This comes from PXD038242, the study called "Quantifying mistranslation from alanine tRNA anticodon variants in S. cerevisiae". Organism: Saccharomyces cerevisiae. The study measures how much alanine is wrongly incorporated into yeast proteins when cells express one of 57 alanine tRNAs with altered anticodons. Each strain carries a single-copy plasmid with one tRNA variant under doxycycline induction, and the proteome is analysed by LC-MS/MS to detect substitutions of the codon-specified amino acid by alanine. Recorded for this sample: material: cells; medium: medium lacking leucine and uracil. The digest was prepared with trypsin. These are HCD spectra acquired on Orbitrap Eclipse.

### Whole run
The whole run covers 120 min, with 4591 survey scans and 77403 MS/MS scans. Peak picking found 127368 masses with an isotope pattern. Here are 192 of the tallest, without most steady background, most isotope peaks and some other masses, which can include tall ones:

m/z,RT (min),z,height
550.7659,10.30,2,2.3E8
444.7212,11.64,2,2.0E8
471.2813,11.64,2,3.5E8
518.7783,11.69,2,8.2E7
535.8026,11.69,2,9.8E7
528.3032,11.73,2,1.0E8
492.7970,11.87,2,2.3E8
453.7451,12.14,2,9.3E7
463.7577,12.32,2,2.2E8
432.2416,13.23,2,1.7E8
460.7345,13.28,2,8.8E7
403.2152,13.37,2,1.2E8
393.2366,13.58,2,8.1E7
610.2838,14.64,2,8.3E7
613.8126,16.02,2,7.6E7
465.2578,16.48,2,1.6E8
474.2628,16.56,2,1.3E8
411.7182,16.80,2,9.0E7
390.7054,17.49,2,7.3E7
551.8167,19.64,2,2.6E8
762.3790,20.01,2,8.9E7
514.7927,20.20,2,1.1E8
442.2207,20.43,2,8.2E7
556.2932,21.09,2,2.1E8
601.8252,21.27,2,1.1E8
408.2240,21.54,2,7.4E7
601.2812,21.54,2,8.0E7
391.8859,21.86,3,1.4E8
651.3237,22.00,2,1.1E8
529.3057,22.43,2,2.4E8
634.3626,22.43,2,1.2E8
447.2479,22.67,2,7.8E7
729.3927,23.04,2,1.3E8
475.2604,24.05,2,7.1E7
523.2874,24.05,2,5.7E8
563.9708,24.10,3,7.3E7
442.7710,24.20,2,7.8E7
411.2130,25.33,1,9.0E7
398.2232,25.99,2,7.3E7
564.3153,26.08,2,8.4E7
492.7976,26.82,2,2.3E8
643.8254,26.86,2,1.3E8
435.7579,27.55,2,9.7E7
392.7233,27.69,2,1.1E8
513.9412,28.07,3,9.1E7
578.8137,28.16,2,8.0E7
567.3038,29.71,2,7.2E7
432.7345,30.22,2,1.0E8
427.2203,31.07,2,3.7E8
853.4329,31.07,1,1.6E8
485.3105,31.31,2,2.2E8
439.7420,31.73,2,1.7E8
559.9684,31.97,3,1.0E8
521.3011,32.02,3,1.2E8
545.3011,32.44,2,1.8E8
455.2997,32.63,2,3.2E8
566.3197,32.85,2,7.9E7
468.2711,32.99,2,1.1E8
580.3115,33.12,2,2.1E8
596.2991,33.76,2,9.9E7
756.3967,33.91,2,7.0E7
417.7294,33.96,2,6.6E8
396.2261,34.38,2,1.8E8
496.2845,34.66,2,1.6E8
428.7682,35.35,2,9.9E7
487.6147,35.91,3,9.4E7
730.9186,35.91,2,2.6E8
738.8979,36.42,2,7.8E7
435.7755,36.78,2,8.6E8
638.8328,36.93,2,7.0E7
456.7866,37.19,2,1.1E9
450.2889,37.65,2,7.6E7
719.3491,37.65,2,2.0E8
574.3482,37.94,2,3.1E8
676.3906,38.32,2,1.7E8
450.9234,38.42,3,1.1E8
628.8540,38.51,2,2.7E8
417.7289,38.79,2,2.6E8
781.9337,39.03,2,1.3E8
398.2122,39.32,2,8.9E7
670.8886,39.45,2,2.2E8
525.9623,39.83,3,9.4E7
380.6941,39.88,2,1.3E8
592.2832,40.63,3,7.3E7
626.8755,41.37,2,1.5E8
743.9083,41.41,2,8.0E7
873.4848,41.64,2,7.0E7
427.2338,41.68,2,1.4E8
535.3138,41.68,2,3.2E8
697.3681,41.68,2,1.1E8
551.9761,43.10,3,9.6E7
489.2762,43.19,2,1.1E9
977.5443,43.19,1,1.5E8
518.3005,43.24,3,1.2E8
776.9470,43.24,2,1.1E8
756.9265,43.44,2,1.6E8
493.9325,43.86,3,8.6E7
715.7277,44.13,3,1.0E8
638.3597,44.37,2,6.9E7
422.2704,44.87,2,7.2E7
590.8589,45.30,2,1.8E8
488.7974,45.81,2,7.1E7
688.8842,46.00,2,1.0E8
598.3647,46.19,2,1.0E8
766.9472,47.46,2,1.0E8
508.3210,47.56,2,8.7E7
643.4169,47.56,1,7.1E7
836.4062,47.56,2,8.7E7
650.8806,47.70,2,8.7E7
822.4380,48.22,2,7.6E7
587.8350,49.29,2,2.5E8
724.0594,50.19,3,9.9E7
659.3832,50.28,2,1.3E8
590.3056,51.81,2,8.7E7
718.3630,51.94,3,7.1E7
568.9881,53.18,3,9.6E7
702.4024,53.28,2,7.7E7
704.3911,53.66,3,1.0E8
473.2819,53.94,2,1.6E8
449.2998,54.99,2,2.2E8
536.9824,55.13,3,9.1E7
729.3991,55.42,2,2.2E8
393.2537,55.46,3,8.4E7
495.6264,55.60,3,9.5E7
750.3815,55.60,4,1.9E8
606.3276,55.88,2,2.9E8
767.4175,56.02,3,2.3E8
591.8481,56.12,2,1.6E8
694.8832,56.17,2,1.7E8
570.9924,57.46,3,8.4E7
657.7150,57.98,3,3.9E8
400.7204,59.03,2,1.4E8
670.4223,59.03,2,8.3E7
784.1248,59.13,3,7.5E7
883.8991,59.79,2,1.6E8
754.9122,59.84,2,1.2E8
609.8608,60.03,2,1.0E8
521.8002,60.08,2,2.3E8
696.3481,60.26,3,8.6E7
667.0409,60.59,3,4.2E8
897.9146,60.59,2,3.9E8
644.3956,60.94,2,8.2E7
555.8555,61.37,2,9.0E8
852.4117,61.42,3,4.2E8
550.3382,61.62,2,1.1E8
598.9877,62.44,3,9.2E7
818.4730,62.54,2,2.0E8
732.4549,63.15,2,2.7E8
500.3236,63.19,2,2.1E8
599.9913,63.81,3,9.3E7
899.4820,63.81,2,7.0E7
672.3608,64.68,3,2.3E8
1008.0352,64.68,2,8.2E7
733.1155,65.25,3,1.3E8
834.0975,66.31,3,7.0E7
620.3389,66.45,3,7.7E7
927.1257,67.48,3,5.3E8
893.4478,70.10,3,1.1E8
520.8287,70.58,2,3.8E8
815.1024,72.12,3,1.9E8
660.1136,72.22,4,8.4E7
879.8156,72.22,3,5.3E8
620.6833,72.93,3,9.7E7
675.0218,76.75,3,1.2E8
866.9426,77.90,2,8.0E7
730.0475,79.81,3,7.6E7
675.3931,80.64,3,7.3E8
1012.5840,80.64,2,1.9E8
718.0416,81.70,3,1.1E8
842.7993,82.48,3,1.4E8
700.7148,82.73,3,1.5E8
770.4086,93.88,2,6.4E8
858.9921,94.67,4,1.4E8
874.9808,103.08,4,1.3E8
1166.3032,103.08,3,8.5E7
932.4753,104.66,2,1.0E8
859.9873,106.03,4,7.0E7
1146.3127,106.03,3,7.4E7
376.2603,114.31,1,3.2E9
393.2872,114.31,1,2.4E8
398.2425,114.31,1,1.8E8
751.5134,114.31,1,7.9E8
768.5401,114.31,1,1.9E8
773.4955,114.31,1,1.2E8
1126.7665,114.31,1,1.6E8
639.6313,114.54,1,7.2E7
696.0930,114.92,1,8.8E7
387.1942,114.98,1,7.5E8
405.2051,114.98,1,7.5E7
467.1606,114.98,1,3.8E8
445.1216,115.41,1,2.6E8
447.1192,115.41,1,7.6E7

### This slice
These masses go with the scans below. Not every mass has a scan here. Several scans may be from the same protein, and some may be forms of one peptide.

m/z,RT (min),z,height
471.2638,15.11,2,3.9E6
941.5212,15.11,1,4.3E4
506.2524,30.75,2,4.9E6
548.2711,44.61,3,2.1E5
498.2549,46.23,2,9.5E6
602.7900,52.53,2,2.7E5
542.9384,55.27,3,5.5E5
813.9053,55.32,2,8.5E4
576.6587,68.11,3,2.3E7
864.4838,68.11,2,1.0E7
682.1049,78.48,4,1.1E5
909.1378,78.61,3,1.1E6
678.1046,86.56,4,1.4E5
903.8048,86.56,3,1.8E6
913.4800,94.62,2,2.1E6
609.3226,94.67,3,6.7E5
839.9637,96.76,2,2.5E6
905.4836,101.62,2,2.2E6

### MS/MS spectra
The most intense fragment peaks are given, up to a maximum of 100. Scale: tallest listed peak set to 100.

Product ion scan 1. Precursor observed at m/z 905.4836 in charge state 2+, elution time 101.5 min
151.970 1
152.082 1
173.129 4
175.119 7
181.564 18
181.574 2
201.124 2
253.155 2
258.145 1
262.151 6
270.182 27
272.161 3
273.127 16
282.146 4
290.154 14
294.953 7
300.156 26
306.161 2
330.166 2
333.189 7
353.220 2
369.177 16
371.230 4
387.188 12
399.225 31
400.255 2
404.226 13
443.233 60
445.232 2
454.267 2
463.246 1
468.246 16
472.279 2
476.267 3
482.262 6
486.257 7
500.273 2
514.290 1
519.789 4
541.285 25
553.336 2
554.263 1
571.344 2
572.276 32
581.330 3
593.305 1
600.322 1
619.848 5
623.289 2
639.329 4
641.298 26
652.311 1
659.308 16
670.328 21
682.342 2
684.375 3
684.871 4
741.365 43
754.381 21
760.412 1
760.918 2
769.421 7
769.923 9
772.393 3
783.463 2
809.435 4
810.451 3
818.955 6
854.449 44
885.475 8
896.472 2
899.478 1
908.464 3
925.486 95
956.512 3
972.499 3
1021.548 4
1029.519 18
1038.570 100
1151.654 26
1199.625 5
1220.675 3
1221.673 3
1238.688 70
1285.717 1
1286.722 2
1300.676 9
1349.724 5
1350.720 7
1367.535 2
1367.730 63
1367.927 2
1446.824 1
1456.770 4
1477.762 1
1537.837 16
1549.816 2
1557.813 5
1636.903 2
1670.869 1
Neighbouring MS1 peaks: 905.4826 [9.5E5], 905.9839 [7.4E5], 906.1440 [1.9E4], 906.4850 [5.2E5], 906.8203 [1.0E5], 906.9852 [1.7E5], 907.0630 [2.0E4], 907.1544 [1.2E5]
Annotated peaks:
y1 +R 175.119
y2 +S 262.151
y3 +A 333.189
y4 +A 404.226
y5 +H 541.285
y6 +E 670.328
y7 +A 741.365
y8 +L 854.449
y9 +A 925.486
y9^2+ 463.246
y10 +I 1038.570
y10^2+ 519.789
y11 +I 1151.654
y12 +S 1238.688
y12^2+ 619.848
y13 +E 1367.730
y13^2+ 684.375
y14 +K(ac) 1537.837
y14^2+ 769.421
y15 +V 1636.903
y15^2+ 818.955
b2 +(ac)-MV 273.127
b3 +K(ac) 443.233
b4 +E 572.276
b5 +S 659.308
b6 +I 772.393
b7 +I 885.475
b8 +A 956.512
b13 1477.762
y6-H2O 652.311
y9-NH3 908.464
y10-NH3 1021.548
y12-H2O 1220.675
y13-H2O 1349.724
y14-H2O^2+ 760.412
b4-H2O 554.263
b5-H2O 641.298
b6-H2O 754.381
p-H2O^2+ 896.472
int(SI-CO) 173.129
int(SI) 201.124
int(VK(ac)) 270.182
int(K(ac)E-CO) 272.161
int(K(ac)E-H2O) 282.146
int(K(ac)E) 300.156
int(ESI) 330.166
int(K(ac)ES-H2O) 369.177
int(K(ac)ES) 387.188
int(VK(ac)E) 399.225
int(VK(ac)ES) 486.257
int(K(ac)ESI) 500.273
y13^2+ M+1 684.871
y14-H2O^2+ M+1 760.918
y14^2+ M+1 769.923
y12-H2O M+1 1221.673
y13-H2O M+1 1350.720
Suggested sequence: (ac)-MVK(ac)ESIIALAEHAASR
Est. probability: 0.99
Runners-up: none

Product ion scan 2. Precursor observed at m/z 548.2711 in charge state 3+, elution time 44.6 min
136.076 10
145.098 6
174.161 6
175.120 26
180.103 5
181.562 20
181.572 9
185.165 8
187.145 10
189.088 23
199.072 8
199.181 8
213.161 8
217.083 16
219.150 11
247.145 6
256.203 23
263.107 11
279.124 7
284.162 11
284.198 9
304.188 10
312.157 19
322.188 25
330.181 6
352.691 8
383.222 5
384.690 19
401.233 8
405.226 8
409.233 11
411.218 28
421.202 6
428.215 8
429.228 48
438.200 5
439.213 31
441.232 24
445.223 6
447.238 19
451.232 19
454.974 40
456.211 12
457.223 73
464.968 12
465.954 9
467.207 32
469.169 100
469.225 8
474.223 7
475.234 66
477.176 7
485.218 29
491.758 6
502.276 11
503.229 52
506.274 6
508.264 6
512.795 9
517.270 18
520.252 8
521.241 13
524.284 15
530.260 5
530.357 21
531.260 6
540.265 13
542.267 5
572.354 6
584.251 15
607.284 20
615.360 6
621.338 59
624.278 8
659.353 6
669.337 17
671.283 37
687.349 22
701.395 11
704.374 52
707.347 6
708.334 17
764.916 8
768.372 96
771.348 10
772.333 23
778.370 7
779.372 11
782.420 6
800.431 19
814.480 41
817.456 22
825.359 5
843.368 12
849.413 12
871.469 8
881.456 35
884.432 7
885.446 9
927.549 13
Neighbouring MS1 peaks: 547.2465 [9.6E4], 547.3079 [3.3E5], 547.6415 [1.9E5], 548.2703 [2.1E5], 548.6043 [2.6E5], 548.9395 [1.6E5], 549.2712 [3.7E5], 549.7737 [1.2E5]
Annotated peaks:
y1 +R 175.120
y2 +F 322.188
y3 +M(ox) 469.225
y4 +D 584.251
y5 +S 671.283
y6 +T 772.333
y7 +A 843.368
b5 524.284
b6 +Y 687.349
b7 +L 800.431
b8 +A 871.469
y4-CH4SO 520.252
y5-CH4SO 607.284
y6-CH4SO 708.334
y7-CH4SO 779.372
y7-H2O 825.359
b4-H2O 405.226
b5-H2O 506.274
b6-H2O 669.337
b7-H2O 782.420
a2 145.098
a6 659.353
p-H2O^3+ 542.267
immonium Y 136.076
Suggested sequence: ATIHTYLATSDM(ox)FR
Est. probability: 0.99
Runners-up: none

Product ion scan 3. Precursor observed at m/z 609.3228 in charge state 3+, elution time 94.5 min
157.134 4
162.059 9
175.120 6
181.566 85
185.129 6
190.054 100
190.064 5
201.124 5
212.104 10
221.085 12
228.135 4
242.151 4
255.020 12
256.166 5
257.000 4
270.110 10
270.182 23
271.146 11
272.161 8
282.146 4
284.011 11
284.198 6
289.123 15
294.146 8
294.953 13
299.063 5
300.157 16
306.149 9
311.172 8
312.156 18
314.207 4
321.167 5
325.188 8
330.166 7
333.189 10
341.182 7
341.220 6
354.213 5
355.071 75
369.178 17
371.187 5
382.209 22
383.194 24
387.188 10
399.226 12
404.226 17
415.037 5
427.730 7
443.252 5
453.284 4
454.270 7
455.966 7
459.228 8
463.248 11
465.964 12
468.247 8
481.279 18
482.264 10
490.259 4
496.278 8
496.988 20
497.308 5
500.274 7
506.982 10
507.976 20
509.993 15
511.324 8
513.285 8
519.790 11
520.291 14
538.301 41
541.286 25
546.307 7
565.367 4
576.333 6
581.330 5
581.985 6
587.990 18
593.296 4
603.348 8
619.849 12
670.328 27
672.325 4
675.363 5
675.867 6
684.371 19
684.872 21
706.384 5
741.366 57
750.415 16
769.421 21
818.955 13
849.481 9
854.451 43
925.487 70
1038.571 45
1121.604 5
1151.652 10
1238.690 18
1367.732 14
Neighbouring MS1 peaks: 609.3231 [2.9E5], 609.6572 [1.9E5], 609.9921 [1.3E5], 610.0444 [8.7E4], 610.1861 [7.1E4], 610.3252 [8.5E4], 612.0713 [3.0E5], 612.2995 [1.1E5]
Against scan 1, this peptide measures about 15.99 Da heavier. Recurring here: that scan's y10^2+, y11, y12, y12^2+, y13, y13^2+, y14^2+ and y15^2+. Moved by the same mass: scan 1's b2 to 289.123, b3 to 459.228.
Annotated peaks:
y1 +R 175.120
y3 +AS 333.189
y4 +A 404.226
y5 +H 541.286
y5^2+ 271.146
y6 +E 670.328
y7 +A 741.366
y7^2+ 371.187
y8 +L 854.451
y8^2+ 427.730
y9 +A 925.487
y9^2+ 463.248
y10 +I 1038.571
y10^2+ 519.790
y11 +I 1151.652
y11^2+ 576.333
y12 +S 1238.690
y12^2+ 619.849
y13 +E 1367.732
y13^2+ 684.371
y14^2+ +K(ac) 769.421
y14^3+ 513.285
y15^2+ +V 818.955
y15^3+ 546.307
b1 +(ac)-M(ox) 190.054
b2 +V 289.123
b3 +K(ac) 459.228
y13-H2O^2+ 675.363
a1 162.059
p-CH4SO^3+ 587.990
int(IA-CO) 157.134
int(IA) 185.129
int(SI) 201.124
int(ALA) 256.166
int(VK(ac)) 270.182
int(K(ac)E-CO) 272.161
int(K(ac)E-H2O) 282.146
int(K(ac)E) 300.157
int(ESI-H2O) 312.156
int(SII) 314.207
int(ESI) 330.166
int(K(ac)ES-H2O) 369.178
int(K(ac)ES) 387.188
int(VK(ac)E) 399.226
int(ESII) 443.252
int(K(ac)ESI) 500.274
y13-H2O^2+ M+1 675.867
y13^2+ M+1 684.872
Suggested sequence: (ac)-M(ox)VK(ac)ESIIALAEHAASR
Est. probability: 0.99
Runners-up: none

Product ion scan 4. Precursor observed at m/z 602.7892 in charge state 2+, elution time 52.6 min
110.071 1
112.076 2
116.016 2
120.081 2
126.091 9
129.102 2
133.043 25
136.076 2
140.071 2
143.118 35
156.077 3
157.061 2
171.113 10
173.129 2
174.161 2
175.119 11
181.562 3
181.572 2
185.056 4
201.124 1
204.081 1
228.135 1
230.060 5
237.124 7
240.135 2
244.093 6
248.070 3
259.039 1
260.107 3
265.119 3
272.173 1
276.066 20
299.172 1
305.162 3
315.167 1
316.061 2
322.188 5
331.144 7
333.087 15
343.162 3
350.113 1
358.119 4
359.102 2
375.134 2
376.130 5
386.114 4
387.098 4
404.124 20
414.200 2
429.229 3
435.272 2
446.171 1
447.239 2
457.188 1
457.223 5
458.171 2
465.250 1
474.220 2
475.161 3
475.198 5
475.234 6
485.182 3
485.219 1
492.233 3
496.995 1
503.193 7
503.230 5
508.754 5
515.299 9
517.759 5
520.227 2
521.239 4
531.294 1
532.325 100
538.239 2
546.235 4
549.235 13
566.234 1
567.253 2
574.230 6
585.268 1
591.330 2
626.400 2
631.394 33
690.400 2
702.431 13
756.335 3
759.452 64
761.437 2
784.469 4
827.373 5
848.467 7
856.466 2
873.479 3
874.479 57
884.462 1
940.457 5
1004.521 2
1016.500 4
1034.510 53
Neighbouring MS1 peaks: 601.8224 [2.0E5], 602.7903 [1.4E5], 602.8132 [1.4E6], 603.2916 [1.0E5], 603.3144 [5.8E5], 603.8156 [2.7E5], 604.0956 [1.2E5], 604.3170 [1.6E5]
Annotated peaks:
y1 +R 175.119
y2 +F 322.188
y6 756.335
y7 +A 827.373
y8 +L 940.457
b2 +TY 265.119
y2-NH3 305.162
a2 237.124
immonium F 120.081
immonium Y 136.076
Suggested sequence: TYLATSDMFR
Est. probability: 0.40
Runners-up: none

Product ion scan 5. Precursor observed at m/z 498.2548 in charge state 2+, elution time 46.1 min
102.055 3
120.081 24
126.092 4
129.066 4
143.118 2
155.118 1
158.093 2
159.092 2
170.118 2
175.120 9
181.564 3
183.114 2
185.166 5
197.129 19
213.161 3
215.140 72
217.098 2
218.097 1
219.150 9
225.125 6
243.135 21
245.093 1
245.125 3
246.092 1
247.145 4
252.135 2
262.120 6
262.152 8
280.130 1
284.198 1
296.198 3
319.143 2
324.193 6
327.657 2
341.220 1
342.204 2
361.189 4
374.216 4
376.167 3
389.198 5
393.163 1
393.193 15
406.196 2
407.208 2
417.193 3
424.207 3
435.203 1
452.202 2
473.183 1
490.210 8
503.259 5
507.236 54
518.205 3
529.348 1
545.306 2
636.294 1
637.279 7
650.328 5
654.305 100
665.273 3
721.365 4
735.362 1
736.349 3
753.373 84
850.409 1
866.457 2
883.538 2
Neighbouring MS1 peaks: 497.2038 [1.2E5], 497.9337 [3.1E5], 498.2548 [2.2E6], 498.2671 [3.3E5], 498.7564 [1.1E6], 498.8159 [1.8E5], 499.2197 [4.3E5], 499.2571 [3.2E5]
Annotated peaks:
y1 +R 175.120
y2 +S 262.152
y3 +M 393.193
y4 +N 507.236
y5 +F 654.305
y5^2+ 327.657
y6 +V 753.373
y7 +I 866.457
b2 +EI 243.135
b3 +V 342.204
y1-NH3 158.093
y2-NH3 245.125
y3-NH3 376.167
y4-NH3 490.210
y5-H2O 636.294
y5-NH3 637.279
y5-NH3^2+ 319.143
y6-H2O 735.362
y6-NH3 736.349
b2-H2O 225.125
b3-H2O 324.193
a1 102.055
a2 215.140
int(IV-CO) 185.166
int(IV) 213.161
int(NM-CO) 218.097
int(VF-CO) 219.150
int(NM) 246.092
int(VF) 247.145
int(FN) 262.120
int(VFN) 361.189
int(FNM) 393.163
immonium F 120.081
Suggested sequence: EIVFNMSR
Est. probability: 0.99
Runners-up: none

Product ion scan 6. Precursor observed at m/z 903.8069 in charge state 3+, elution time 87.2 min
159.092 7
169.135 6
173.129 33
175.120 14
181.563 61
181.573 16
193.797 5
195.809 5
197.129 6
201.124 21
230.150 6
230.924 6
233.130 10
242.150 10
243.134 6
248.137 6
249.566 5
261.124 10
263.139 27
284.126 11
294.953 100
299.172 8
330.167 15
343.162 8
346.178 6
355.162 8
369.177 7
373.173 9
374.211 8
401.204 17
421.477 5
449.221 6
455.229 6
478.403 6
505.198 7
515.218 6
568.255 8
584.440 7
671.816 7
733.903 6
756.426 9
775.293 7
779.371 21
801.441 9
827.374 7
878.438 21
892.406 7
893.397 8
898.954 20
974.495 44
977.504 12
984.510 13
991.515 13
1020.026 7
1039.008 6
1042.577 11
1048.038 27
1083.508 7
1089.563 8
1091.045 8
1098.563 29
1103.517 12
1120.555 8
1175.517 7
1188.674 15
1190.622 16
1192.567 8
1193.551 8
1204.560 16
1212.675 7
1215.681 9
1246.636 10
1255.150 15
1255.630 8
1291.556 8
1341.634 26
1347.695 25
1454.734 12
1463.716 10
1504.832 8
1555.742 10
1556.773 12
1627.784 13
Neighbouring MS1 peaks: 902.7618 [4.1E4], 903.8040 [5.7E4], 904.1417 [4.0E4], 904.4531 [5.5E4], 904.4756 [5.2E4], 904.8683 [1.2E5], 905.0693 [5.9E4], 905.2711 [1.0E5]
Annotated peaks:
y1 +R 175.120
y4 +DMF 568.255
y7 +ATS 827.374
y9 +YL 1103.517
y10 +T 1204.560
y11 +H 1341.634
y13 +TI 1555.742
y15^2+ +K(ac)A 898.954
y18^2+ +GAK(ac) 1048.038
y19^2+ +T 1098.563
y21^2+ +AL 1190.622
y22^2+ +E 1255.150
b2 +TV 201.124
b3 +E 330.167
b4 +A 401.204
y19-H2O^2+ 1089.563
y22-NH3^2+ 1246.636
a2 173.129
int(GAK(ac)) 299.172
Suggested sequence: TVEALTGAK(ac)K(ac)ATIHTYLATSDMFR
Est. probability: 0.85
Runners-up: none

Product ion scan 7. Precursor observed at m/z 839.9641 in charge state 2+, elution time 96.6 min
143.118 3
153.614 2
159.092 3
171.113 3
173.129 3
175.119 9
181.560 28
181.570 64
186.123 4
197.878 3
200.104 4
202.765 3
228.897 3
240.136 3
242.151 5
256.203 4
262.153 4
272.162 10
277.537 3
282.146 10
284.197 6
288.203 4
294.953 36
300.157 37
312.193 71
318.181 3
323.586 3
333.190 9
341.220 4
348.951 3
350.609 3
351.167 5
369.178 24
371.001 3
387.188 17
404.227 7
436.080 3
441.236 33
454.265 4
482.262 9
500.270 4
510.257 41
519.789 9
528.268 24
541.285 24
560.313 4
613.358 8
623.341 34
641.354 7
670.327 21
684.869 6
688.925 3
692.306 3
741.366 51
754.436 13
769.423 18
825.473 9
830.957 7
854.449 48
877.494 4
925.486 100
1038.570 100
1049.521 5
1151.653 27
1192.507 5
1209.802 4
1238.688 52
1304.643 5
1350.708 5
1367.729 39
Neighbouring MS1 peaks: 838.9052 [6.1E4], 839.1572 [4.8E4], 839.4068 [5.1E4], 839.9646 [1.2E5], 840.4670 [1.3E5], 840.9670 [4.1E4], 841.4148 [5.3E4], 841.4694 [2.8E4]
Compared with scan 1, this peptide measures about 131.04 Da lighter. The peaks in common include that scan's y8, y9, y10, y10^2+, y11, y12, y13 and y14^2+. Shifted by that mass: that scan's b3 to 312.193 (b2 here), b4 to 441.236 (b3 here), b5 to 528.268 (b4 here), b6 to 641.354 (b5 here), b7 to 754.436 (b6 here).
Annotated peaks:
y1 +R 175.119
y2 +S 262.153
y3 +A 333.190
y4 +A 404.227
y5 +H 541.285
y6 +E 670.327
y7 +A 741.366
y8 +L 854.449
y9 +A 925.486
y10 +I 1038.570
y10^2+ 519.789
y11 +I 1151.653
y12 +S 1238.688
y13 +E 1367.729
y14^2+ +K(ac) 769.423
b2 +(ac)-VK(ac) 312.193
b3 +E 441.236
b4 +S 528.268
b5 +I 641.354
b6 +I 754.436
b7 +A 825.473
y13-NH3 1350.708
b4-H2O 510.257
b5-H2O 623.341
a2 284.197
a4 500.270
a5 613.358
p-H2O^2+ 830.957
int(K(ac)E-CO) 272.162
int(K(ac)E-H2O) 282.146
int(K(ac)E) 300.157
int(K(ac)ES-H2O) 369.178
int(K(ac)ES) 387.188
immonium K(ac) 143.118
Suggested sequence: (ac)-VK(ac)ESIIALAEHAASR
Est. probability: 0.99
Runners-up: none

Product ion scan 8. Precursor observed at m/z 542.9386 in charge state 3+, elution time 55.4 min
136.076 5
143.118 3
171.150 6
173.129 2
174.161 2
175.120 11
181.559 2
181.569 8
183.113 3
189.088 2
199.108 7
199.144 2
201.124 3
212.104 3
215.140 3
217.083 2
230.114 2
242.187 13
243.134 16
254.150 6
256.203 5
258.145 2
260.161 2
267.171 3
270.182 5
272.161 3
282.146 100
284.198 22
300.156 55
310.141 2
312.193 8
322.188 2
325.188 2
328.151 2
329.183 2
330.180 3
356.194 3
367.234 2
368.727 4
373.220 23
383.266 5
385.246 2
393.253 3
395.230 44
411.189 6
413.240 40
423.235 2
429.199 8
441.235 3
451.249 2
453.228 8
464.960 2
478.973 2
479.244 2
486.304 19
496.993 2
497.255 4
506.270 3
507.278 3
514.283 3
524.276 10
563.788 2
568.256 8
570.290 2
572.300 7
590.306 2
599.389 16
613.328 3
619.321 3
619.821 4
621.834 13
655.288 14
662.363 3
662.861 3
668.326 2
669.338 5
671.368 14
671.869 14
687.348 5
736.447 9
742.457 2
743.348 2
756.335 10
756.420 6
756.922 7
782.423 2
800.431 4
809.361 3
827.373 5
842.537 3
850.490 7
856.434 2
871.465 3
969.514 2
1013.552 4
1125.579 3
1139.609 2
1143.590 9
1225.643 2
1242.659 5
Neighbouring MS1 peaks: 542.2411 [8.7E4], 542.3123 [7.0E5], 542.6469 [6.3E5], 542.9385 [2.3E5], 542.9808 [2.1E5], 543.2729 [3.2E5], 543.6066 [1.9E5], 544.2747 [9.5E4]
Against scan 2, this peptide measures about 16.00 Da lighter. Recurring here: scan 2's b6, b7, b8, y1 and y2. Shifted by that mass: that scan's y3 to 453.228, y4 to 568.256, y5 to 655.288, y6 to 756.335, y7 to 827.373.
Annotated peaks:
y1 +R 175.120
y2 +F 322.188
y3 +M 453.228
y4 +D 568.256
y5 +S 655.288
y5^2+ 328.151
y6 +T 756.335
y7 +A 827.373
b4 423.235
b6 +TY 687.348
b7 +L 800.431
b8 +A 871.465
y7-H2O 809.361
b5-H2O 506.270
b6-H2O 669.338
b7-H2O 782.423
immonium Y 136.076
Suggested sequence: ATIHTYLATSDMFR
Est. probability: 0.90
Runners-up: none

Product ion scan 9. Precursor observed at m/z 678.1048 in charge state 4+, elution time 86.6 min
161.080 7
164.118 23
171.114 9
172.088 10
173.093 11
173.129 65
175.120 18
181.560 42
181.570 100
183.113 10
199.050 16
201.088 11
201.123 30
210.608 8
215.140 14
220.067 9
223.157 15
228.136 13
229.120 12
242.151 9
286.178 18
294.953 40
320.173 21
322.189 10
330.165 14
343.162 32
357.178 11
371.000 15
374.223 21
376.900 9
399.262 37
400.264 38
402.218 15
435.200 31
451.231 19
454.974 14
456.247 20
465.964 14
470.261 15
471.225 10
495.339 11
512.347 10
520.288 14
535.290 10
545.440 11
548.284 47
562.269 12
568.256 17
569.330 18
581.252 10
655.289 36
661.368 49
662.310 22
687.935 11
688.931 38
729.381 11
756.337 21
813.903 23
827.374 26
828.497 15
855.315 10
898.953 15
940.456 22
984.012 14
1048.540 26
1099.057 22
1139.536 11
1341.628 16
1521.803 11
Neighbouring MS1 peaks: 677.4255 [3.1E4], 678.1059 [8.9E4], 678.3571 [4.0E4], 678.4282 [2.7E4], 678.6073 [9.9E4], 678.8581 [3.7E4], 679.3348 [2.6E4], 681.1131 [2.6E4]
The same neutral mass as scan 6, in a different charge state. Shared peaks include that scan's b2, b3, y1, y4, y7, y11 and y15^2+.
Annotated peaks:
y1 +R 175.120
y2 +F 322.189
y4 +DM 568.256
y5 +S 655.289
y6 +T 756.337
y7 +A 827.374
y8 +L 940.456
y11 +HTY 1341.628
y14^2+ +ATI 813.903
y15^2+ +K(ac) 898.953
y16^2+ +K(ac) 984.012
b2 +TV 201.123
b3 +E 330.165
y11-H2O^2+ 662.310
b2-H2O 183.113
a2 173.129
int(ALT) 286.178
Suggested sequence: TVEALTGAK(ac)K(ac)ATIHTYLATSDMFR
Est. probability: 0.90
Runners-up: none

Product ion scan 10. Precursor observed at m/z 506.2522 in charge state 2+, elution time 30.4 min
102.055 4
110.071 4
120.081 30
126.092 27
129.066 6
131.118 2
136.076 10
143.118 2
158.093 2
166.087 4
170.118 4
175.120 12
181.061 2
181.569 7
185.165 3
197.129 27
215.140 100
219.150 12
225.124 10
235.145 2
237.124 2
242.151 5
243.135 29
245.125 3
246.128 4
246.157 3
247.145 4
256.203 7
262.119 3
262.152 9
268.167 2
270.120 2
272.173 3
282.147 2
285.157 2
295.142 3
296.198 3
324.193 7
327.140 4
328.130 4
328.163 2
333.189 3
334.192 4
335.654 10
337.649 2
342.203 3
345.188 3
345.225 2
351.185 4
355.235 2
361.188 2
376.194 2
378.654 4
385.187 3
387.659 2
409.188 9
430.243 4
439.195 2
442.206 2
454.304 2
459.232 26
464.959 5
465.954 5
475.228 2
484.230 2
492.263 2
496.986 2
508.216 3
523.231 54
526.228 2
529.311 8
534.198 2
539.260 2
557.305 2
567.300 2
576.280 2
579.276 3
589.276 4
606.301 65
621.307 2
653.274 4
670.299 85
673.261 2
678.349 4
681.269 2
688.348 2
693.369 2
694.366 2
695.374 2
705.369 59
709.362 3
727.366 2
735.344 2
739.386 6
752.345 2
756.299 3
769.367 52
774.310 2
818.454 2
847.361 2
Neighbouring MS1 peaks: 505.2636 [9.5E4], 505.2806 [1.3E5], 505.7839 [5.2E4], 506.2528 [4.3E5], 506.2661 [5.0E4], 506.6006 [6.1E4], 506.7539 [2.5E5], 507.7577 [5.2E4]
Against scan 5, this peptide measures about 15.99 Da heavier. The peaks in common include scan 5's b2, b3, y1 and y2. Moved by the same mass, divided by the ion's charge: scan 5's y3 to 409.188, y4 to 523.231, y5 to 670.299, y5^2+ to 335.654, y6 to 769.367.
Annotated peaks:
y1 +R 175.120
y2 +S 262.152
y3 +M(ox) 409.188
y4 +N 523.231
y4^2+ 262.119
y5 +F 670.299
y5^2+ 335.654
y6 +V 769.367
y6^2+ 385.187
b2 +EI 243.135
b3 +V 342.203
y1-NH3 158.093
y2-NH3 245.125
y3-CH4SO 345.188
y4-CH4SO 459.232
y5-CH4SO 606.301
y5-NH3 653.274
y5-NH3^2+ 327.140
y6-CH4SO 705.369
y6-NH3 752.345
y7-CH4SO 818.454
b2-H2O 225.124
b3-H2O 324.193
a1 102.055
a2 215.140
int(VF-CO) 219.150
int(VF) 247.145
int(VFN) 361.188
immonium F 120.081
Suggested sequence: EIVFNM(ox)SR
Est. probability: 0.99
Runners-up: none

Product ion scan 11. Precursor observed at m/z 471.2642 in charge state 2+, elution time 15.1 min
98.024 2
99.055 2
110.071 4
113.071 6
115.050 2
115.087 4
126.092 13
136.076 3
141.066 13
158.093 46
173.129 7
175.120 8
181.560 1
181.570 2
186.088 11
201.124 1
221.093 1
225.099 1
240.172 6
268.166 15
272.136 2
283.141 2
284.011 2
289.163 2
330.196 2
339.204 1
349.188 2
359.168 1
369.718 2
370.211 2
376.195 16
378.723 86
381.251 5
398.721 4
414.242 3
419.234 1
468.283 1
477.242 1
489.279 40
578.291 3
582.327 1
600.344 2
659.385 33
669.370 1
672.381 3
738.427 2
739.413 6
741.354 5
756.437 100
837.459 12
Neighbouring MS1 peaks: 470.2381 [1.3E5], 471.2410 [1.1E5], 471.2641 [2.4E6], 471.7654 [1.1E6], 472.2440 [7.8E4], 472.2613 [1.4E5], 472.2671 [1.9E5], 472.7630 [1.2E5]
Annotated peaks:
y1 +R 175.120
y2 +N 289.163
y3 +S 376.195
y4 +L 489.279
y5 +K(ac) 659.385
y5^2+ 330.196
y6 +P 756.437
y6^2+ 378.723
y7^2+ +A 414.242
b2 +NA 186.088
b3 +P 283.141
y2-NH3 272.136
y3-NH3 359.168
y6-H2O 738.427
y6-NH3 739.413
y6-H2O^2+ 369.718
y6-NH3^2+ 370.211
a2 158.093
int(LS-CO) 173.129
int(LS) 201.124
int(PK(ac)-CO) 240.172
int(PK(ac)) 268.166
int(APK(ac)) 339.204
int(PK(ac)L) 381.251
int(PK(ac)LS) 468.283
int(PK(ac)LSN) 582.327
immonium K(ac)-NH3 126.092
Suggested sequence: NAPK(ac)LSNR
Est. probability: 0.99
Runners-up: none

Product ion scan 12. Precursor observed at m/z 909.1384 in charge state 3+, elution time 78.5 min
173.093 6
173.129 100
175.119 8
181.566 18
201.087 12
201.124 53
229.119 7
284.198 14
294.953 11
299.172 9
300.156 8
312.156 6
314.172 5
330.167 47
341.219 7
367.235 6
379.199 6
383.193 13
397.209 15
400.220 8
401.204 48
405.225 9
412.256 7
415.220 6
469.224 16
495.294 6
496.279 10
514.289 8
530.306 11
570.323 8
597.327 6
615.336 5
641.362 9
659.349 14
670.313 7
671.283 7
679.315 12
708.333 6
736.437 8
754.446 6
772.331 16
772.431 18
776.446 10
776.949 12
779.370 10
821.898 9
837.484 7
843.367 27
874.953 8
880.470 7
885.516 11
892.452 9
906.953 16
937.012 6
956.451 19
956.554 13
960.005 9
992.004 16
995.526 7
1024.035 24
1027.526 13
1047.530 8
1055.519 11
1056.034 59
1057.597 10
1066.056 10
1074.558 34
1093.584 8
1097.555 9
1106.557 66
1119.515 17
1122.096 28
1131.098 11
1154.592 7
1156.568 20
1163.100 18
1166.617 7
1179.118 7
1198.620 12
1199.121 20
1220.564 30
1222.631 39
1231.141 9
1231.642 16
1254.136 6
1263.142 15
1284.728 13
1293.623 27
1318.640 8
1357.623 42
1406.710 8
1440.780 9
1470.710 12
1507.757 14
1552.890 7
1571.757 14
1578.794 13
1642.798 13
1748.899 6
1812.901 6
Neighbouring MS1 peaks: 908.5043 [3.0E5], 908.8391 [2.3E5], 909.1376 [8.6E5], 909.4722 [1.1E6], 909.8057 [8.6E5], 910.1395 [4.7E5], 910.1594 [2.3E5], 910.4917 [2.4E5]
Relative to scan 6, this peptide measures about 15.99 Da heavier. Recurring here: that scan's b2, b3, b4 and y1. Moved by the same mass: that scan's y7 to 843.367, y9 to 1119.515, y10 to 1220.564, y11 to 1357.623, y13 to 1571.757.
Annotated peaks:
y1 +R 175.119
y3 +M(ox)F 469.224
y5 +SD 671.283
y6 +T 772.331
y7 +A 843.367
y8 +L 956.451
y9 +Y 1119.515
y10 +T 1220.564
y11 +H 1357.623
y11^2+ 679.315
y12 +I 1470.710
y13 +T 1571.757
y14 +A 1642.798
y14^2+ 821.898
y15 +K(ac) 1812.901
y15^2+ 906.953
y16^2+ +K(ac) 992.004
y17^2+ +A 1027.526
y18^2+ +G 1056.034
y19^2+ +T 1106.557
y20^2+ +L 1163.100
y21^2+ +A 1198.620
y22^2+ +E 1263.142
b2 +TV 201.124
b3 +E 330.167
b4 +A 401.204
b5 +L 514.289
b6 +T 615.336
y3-CH4SO 405.225
y6-CH4SO 708.333
y7-CH4SO 779.370
y8-CH4SO 892.452
y9-CH4SO 1055.519
y10-CH4SO 1156.568
y11-CH4SO 1293.623
y11-H2O^2+ 670.313
y12-CH4SO 1406.710
y13-CH4SO 1507.757
y14-CH4SO 1578.794
y15-CH4SO 1748.899
y15-CH4SO^2+ 874.953
y16-CH4SO^2+ 960.005
y17-CH4SO^2+ 995.526
y18-CH4SO^2+ 1024.035
y18-NH3^2+ 1047.530
y19-CH4SO^2+ 1074.558
y19-H2O^2+ 1097.555
y20-CH4SO^2+ 1131.098
y20-NH3^2+ 1154.592
y21-CH4SO^2+ 1166.617
y22-CH4SO^2+ 1231.141
y22-H2O^2+ 1254.136
b3-H2O 312.156
b4-H2O 383.193
b5-H2O 496.279
b6-H2O 597.327
a2 173.129
int(AT) 173.093
int(EA) 201.087
int(VE) 229.119
int(GAK(ac)) 299.172
int(VEA) 300.156
int(EAL) 314.172
int(K(ac)K(ac)) 341.219
int(TGAK(ac)) 400.220
int(AK(ac)K(ac)) 412.256
int(EALT) 415.220
y21^2+ M+1 1199.121
y22-CH4SO^2+ M+1 1231.642
Suggested sequence: TVEALTGAK(ac)K(ac)ATIHTYLATSDM(ox)FR
Est. probability: 0.90
Runners-up: none

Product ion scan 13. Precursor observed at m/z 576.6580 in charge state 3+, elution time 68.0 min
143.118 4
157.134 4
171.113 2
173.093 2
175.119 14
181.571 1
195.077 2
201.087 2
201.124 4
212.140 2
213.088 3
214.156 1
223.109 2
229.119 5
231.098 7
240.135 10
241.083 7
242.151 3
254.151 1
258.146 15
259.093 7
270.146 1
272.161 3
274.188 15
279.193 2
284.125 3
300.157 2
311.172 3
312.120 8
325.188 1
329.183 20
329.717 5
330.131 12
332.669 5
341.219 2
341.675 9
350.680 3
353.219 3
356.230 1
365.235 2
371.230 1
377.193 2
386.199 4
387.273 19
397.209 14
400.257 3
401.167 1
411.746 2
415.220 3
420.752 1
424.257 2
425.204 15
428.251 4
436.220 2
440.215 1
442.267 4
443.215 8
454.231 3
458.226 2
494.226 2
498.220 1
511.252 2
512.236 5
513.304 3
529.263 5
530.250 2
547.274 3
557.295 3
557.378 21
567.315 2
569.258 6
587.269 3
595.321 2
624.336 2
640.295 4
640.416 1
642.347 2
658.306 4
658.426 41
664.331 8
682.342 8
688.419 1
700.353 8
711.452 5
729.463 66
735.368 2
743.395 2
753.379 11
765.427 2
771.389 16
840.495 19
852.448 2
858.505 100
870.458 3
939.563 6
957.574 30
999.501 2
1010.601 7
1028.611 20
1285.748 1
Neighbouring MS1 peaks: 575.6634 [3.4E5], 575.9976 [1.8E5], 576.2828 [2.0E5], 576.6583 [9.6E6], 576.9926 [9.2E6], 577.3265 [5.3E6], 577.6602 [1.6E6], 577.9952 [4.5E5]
Annotated peaks:
y1 +R 175.119
y2 +V 274.188
y3 +L 387.273
y4 +K(ac) 557.378
y4^2+ 279.193
y5 +T 658.426
y5^2+ 329.717
y6 +A 729.463
y6^2+ 365.235
y7 +E 858.505
y8 +V 957.574
y9 +A 1028.611
y11 +SK(ac) 1285.748
b2 +EE 259.093
b3 +A 330.131
b4 +I 443.215
b5 +S 530.250
b6 +K(ac) 700.353
b6^2+ 350.680
b7 +A 771.389
b7^2+ 386.199
b8 +V 870.458
b9 +E 999.501
y5-H2O 640.416
y6-H2O 711.452
y6-H2O^2+ 356.230
y7-H2O 840.495
y7-H2O^2+ 420.752
y8-H2O 939.563
y9-H2O 1010.601
b2-H2O 241.083
b3-H2O 312.120
b4-H2O 425.204
b5-H2O 512.236
b6-H2O 682.342
b6-H2O^2+ 341.675
b7-H2O 753.379
b7-H2O^2+ 377.193
b8-H2O 852.448
a2 231.098
a4 415.220
a7 743.395
int(AV) 171.113
int(AT) 173.093
int(EA) 201.087
int(IS) 201.124
int(K(ac)A-CO) 214.156
int(VE) 229.119
int(SK(ac)-H2O) 240.135
int(K(ac)A) 242.151
int(TK(ac)-H2O) 254.151
int(SK(ac)) 258.146
int(TK(ac)) 272.161
int(AVE) 300.157
int(SK(ac)A-H2O) 311.172
int(SK(ac)A) 329.183
int(K(ac)AV) 341.219
int(ISK(ac)-H2O) 353.219
int(ISK(ac)) 371.230
int(SK(ac)AV) 428.251
int(AISK(ac)) 442.267
immonium K(ac) 143.118
Suggested sequence: EEAISK(ac)AVEATK(ac)LVR
Est. probability: 0.90
Runners-up: none

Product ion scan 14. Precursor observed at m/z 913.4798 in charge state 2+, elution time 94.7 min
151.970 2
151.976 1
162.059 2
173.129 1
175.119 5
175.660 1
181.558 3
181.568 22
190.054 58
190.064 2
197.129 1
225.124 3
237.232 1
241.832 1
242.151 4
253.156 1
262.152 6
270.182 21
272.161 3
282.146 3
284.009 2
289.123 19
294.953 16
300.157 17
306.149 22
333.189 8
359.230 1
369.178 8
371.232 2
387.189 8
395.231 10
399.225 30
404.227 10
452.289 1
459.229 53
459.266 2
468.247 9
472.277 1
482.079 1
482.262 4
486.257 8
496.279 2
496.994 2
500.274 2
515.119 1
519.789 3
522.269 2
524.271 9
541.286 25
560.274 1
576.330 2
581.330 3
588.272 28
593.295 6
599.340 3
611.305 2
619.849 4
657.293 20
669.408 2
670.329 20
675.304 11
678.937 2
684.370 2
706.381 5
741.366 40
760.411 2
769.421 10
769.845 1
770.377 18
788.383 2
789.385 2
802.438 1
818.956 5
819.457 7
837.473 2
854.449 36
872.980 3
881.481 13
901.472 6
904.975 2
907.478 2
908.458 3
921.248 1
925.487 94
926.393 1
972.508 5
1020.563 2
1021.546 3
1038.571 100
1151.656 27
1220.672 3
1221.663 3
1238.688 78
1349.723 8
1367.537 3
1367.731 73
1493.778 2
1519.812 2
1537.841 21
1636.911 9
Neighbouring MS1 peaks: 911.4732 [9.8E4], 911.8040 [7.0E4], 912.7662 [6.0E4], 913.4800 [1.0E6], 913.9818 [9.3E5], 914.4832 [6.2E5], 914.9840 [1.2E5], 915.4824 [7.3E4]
Same neutral mass as scan 3, at another charge and at about the same time. The peaks in common include that scan's y11, y11^2+, y12, y12^2+, y13, y13^2+, y14^2+ and y15^2+.
Annotated peaks:
y1 +R 175.119
y2 +S 262.152
y3 +A 333.189
y4 +A 404.227
y5 +H 541.286
y6 +E 670.329
y7 +A 741.366
y8 +L 854.449
y9 +A 925.487
y10 +I 1038.571
y10^2+ 519.789
y11 +I 1151.656
y11^2+ 576.330
y12 +S 1238.688
y12^2+ 619.849
y13 +E 1367.731
y13^2+ 684.370
y14 +K(ac) 1537.841
y14^2+ 769.421
y15 +V 1636.911
y15^2+ 818.956
b1 +(ac)-M(ox) 190.054
b2 +V 289.123
b3 +K(ac) 459.229
b4 +E 588.272
b5 +S 675.304
b6 +I 788.383
b7 +I 901.472
b8 +A 972.508
b13 1493.778
y9-H2O 907.478
y9-NH3 908.458
y10-H2O 1020.563
y10-NH3 1021.546
y12-H2O 1220.672
y12-NH3 1221.663
y13-H2O 1349.723
y14-H2O^2+ 760.411
b2-CH4SO 225.124
b3-CH4SO 395.231
b4-CH4SO 524.271
b5-CH4SO 611.305
b5-H2O 657.293
b6-H2O 770.377
b7-CH4SO 837.473
a1 162.059
a4 560.274
p-CH4SO^2+ 881.481
p-NH3^2+ 904.975
int(VK(ac)) 270.182
int(K(ac)E-CO) 272.161
int(K(ac)E-H2O) 282.146
int(K(ac)E) 300.157
int(K(ac)ES-H2O) 369.178
int(K(ac)ES) 387.189
int(VK(ac)E) 399.225
int(VK(ac)ES) 486.257
int(K(ac)ESI) 500.274
y15^2+ M+1 819.457
Suggested sequence: (ac)-M(ox)VK(ac)ESIIALAEHAASR
Est. probability: 0.99
Runners-up: none

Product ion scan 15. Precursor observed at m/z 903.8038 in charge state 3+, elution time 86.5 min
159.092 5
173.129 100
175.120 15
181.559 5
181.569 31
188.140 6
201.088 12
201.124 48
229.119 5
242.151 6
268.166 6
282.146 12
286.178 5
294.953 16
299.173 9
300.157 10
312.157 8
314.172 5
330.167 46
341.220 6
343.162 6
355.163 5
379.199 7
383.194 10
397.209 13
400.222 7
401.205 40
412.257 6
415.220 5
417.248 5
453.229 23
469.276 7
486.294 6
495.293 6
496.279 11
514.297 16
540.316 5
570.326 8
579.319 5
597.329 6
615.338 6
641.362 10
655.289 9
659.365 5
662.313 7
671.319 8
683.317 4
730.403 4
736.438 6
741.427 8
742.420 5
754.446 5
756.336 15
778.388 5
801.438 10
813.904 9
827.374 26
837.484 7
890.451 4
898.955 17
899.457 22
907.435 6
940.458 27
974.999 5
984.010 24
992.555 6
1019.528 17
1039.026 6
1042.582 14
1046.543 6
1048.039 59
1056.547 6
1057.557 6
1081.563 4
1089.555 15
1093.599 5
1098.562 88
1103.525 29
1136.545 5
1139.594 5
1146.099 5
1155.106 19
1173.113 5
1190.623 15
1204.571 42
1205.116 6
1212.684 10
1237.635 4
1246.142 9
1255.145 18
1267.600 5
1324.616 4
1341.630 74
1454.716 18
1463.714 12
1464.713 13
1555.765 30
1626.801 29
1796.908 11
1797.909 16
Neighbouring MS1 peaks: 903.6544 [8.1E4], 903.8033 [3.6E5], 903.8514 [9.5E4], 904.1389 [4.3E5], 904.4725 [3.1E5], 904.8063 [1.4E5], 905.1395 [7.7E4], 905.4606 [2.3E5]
Same neutral mass as scan 9, at another charge and at about the same time. Shared peaks include scan 9's y5, y6, y7, y8, y11, y14^2+, y15^2+ and y16^2+.
Annotated peaks:
y1 +R 175.120
y3 +MF 453.229
y5 +SD 655.289
y6 +T 756.336
y7 +A 827.374
y8 +L 940.458
y9 +Y 1103.525
y10 +T 1204.571
y11 +H 1341.630
y11^2+ 671.319
y12 +I 1454.716
y13 +T 1555.765
y13^2+ 778.388
y14 +A 1626.801
y14^2+ 813.904
y15 +K(ac) 1796.908
y15^2+ 898.955
y16^2+ +K(ac) 984.010
y17^2+ +A 1019.528
y18^2+ +G 1048.039
y19^2+ +T 1098.562
y20^2+ +L 1155.106
y21^2+ +A 1190.623
y22^2+ +E 1255.145
b2 +TV 201.124
b3 +E 330.167
b4 +A 401.205
b6 +LT 615.338
y11-H2O^2+ 662.313
y15-NH3^2+ 890.451
y16-H2O^2+ 974.999
y18-H2O^2+ 1039.026
y19-H2O^2+ 1089.555
y20-H2O^2+ 1146.099
y22-H2O^2+ 1246.142
b3-H2O 312.157
b4-H2O 383.194
b5-H2O 496.279
b6-H2O 597.329
a2 173.129
int(EA) 201.088
int(VE) 229.119
int(AK(ac)) 242.151
int(ALT-H2O) 268.166
int(VEA-H2O) 282.146
int(ALT) 286.178
int(GAK(ac)) 299.173
int(VEA) 300.157
int(EAL) 314.172
int(K(ac)K(ac)) 341.220
int(TGAK(ac)) 400.222
int(AK(ac)K(ac)) 412.257
int(EALT) 415.220
int(GAK(ac)K(ac)) 469.276
y15^2+ M+1 899.457
y15 M+1 1797.909
Suggested sequence: TVEALTGAK(ac)K(ac)ATIHTYLATSDMFR
Est. probability: 0.90
Runners-up: none

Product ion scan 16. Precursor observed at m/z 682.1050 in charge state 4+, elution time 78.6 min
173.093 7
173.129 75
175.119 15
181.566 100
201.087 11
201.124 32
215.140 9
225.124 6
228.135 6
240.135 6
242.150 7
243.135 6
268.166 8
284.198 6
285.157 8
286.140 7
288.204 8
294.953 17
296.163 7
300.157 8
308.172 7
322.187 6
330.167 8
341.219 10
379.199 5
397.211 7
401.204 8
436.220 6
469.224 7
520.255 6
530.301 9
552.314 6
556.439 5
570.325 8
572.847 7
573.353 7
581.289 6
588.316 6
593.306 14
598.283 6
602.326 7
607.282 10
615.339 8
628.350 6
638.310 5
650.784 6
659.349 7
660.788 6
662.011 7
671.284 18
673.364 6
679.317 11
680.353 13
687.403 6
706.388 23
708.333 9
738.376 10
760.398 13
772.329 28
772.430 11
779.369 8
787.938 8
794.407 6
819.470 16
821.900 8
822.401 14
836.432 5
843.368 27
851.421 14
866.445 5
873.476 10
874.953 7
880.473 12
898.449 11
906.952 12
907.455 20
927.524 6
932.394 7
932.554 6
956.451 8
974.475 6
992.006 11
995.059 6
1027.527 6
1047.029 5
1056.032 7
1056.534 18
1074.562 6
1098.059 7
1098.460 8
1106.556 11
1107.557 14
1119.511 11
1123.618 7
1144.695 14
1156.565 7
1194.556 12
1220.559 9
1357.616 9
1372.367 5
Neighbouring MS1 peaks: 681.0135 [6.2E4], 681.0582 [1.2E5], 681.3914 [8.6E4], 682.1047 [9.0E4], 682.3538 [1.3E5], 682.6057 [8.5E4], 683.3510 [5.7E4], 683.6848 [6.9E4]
The same neutral mass as scan 12, at another charge and at about the same time. Recurring here: that scan's y11, y11^2+, y14^2+, y15^2+, y16^2+, y17^2+, y18^2+ and y19^2+.
Annotated peaks:
y1 +R 175.119
y2 +F 322.187
y3 +M(ox) 469.224
y5 +SD 671.284
y6 +T 772.329
y7 +A 843.368
y8 +L 956.451
y9 +Y 1119.511
y10 +T 1220.559
y11 +H 1357.616
y11^2+ 679.317
y14^2+ +ATI 821.900
y15^2+ +K(ac) 906.952
y16^2+ +K(ac) 992.006
y17^2+ +A 1027.527
y18^2+ +G 1056.032
y19^2+ +T 1106.556
b2 +TV 201.124
b3 +E 330.167
b4 +A 401.204
b6 +LT 615.339
b12^2+ 628.350
y4-CH4SO 520.255
y5-CH4SO 607.282
y6-CH4SO 708.333
y7-CH4SO 779.369
y10-CH4SO 1156.565
y15-CH4SO^2+ 874.953
y15-NH3^2+ 898.449
y18-H2O^2+ 1047.029
y19-CH4SO^2+ 1074.562
a2 173.129
int(VEA) 300.157
y14^2+ M+1 822.401
y15^2+ M+1 907.455
y18^2+ M+1 1056.534
Suggested sequence: TVEALTGAK(ac)K(ac)ATIHTYLATSDM(ox)FR
Est. probability: 0.90
Runners-up: none

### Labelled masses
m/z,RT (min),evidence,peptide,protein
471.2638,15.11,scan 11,NAPK(ac)LSNR,LEU4
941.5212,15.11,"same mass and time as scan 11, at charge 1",NAPK(ac)LSNR,LEU4
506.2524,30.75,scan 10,EIVFNM(ox)SR,LEU4 (or a close relative)
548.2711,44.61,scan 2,ATIHTYLATSDM(ox)FR,LEU4 (or a close relative)
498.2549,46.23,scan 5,EIVFNMSR,LEU4 (or a close relative)
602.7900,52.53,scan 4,TYLATSDMFR (only a guess),"LEU4 (or a close relative), if the peptide is right"
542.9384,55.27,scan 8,ATIHTYLATSDMFR,LEU4 (or a close relative)
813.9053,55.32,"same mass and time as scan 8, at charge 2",ATIHTYLATSDMFR,LEU4 (or a close relative)
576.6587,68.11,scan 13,EEAISK(ac)AVEATK(ac)LVR,LEU4 (or a close relative)
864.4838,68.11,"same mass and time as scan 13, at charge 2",EEAISK(ac)AVEATK(ac)LVR,LEU4 (or a close relative)
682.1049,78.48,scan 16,TVEALTGAK(ac)K(ac)ATIHTYLATSDM(ox)FR,LEU4
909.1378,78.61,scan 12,TVEALTGAK(ac)K(ac)ATIHTYLATSDM(ox)FR,LEU4
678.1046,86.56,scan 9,TVEALTGAK(ac)K(ac)ATIHTYLATSDMFR,LEU4
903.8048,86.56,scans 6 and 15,TVEALTGAK(ac)K(ac)ATIHTYLATSDMFR,LEU4
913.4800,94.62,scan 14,(ac)-M(ox)VK(ac)ESIIALAEHAASR,LEU4
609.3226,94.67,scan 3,(ac)-M(ox)VK(ac)ESIIALAEHAASR,LEU4
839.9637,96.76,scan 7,(ac)-VK(ac)ESIIALAEHAASR,LEU4
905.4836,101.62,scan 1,(ac)-MVK(ac)ESIIALAEHAASR,LEU4

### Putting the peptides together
- Scans 1, 2, 3, 5, 6, 7, 8, 9, 10, 11, 12, 13, 14, 15 and 16: 7 peptides of 2-isopropylmalate synthase (LEU4, P06208). These scans cover residues 1-16, 43-50 and 141-187 of its 619 residues. 3 of the peptides could also come from a close relative. Scan 4 may belong here too.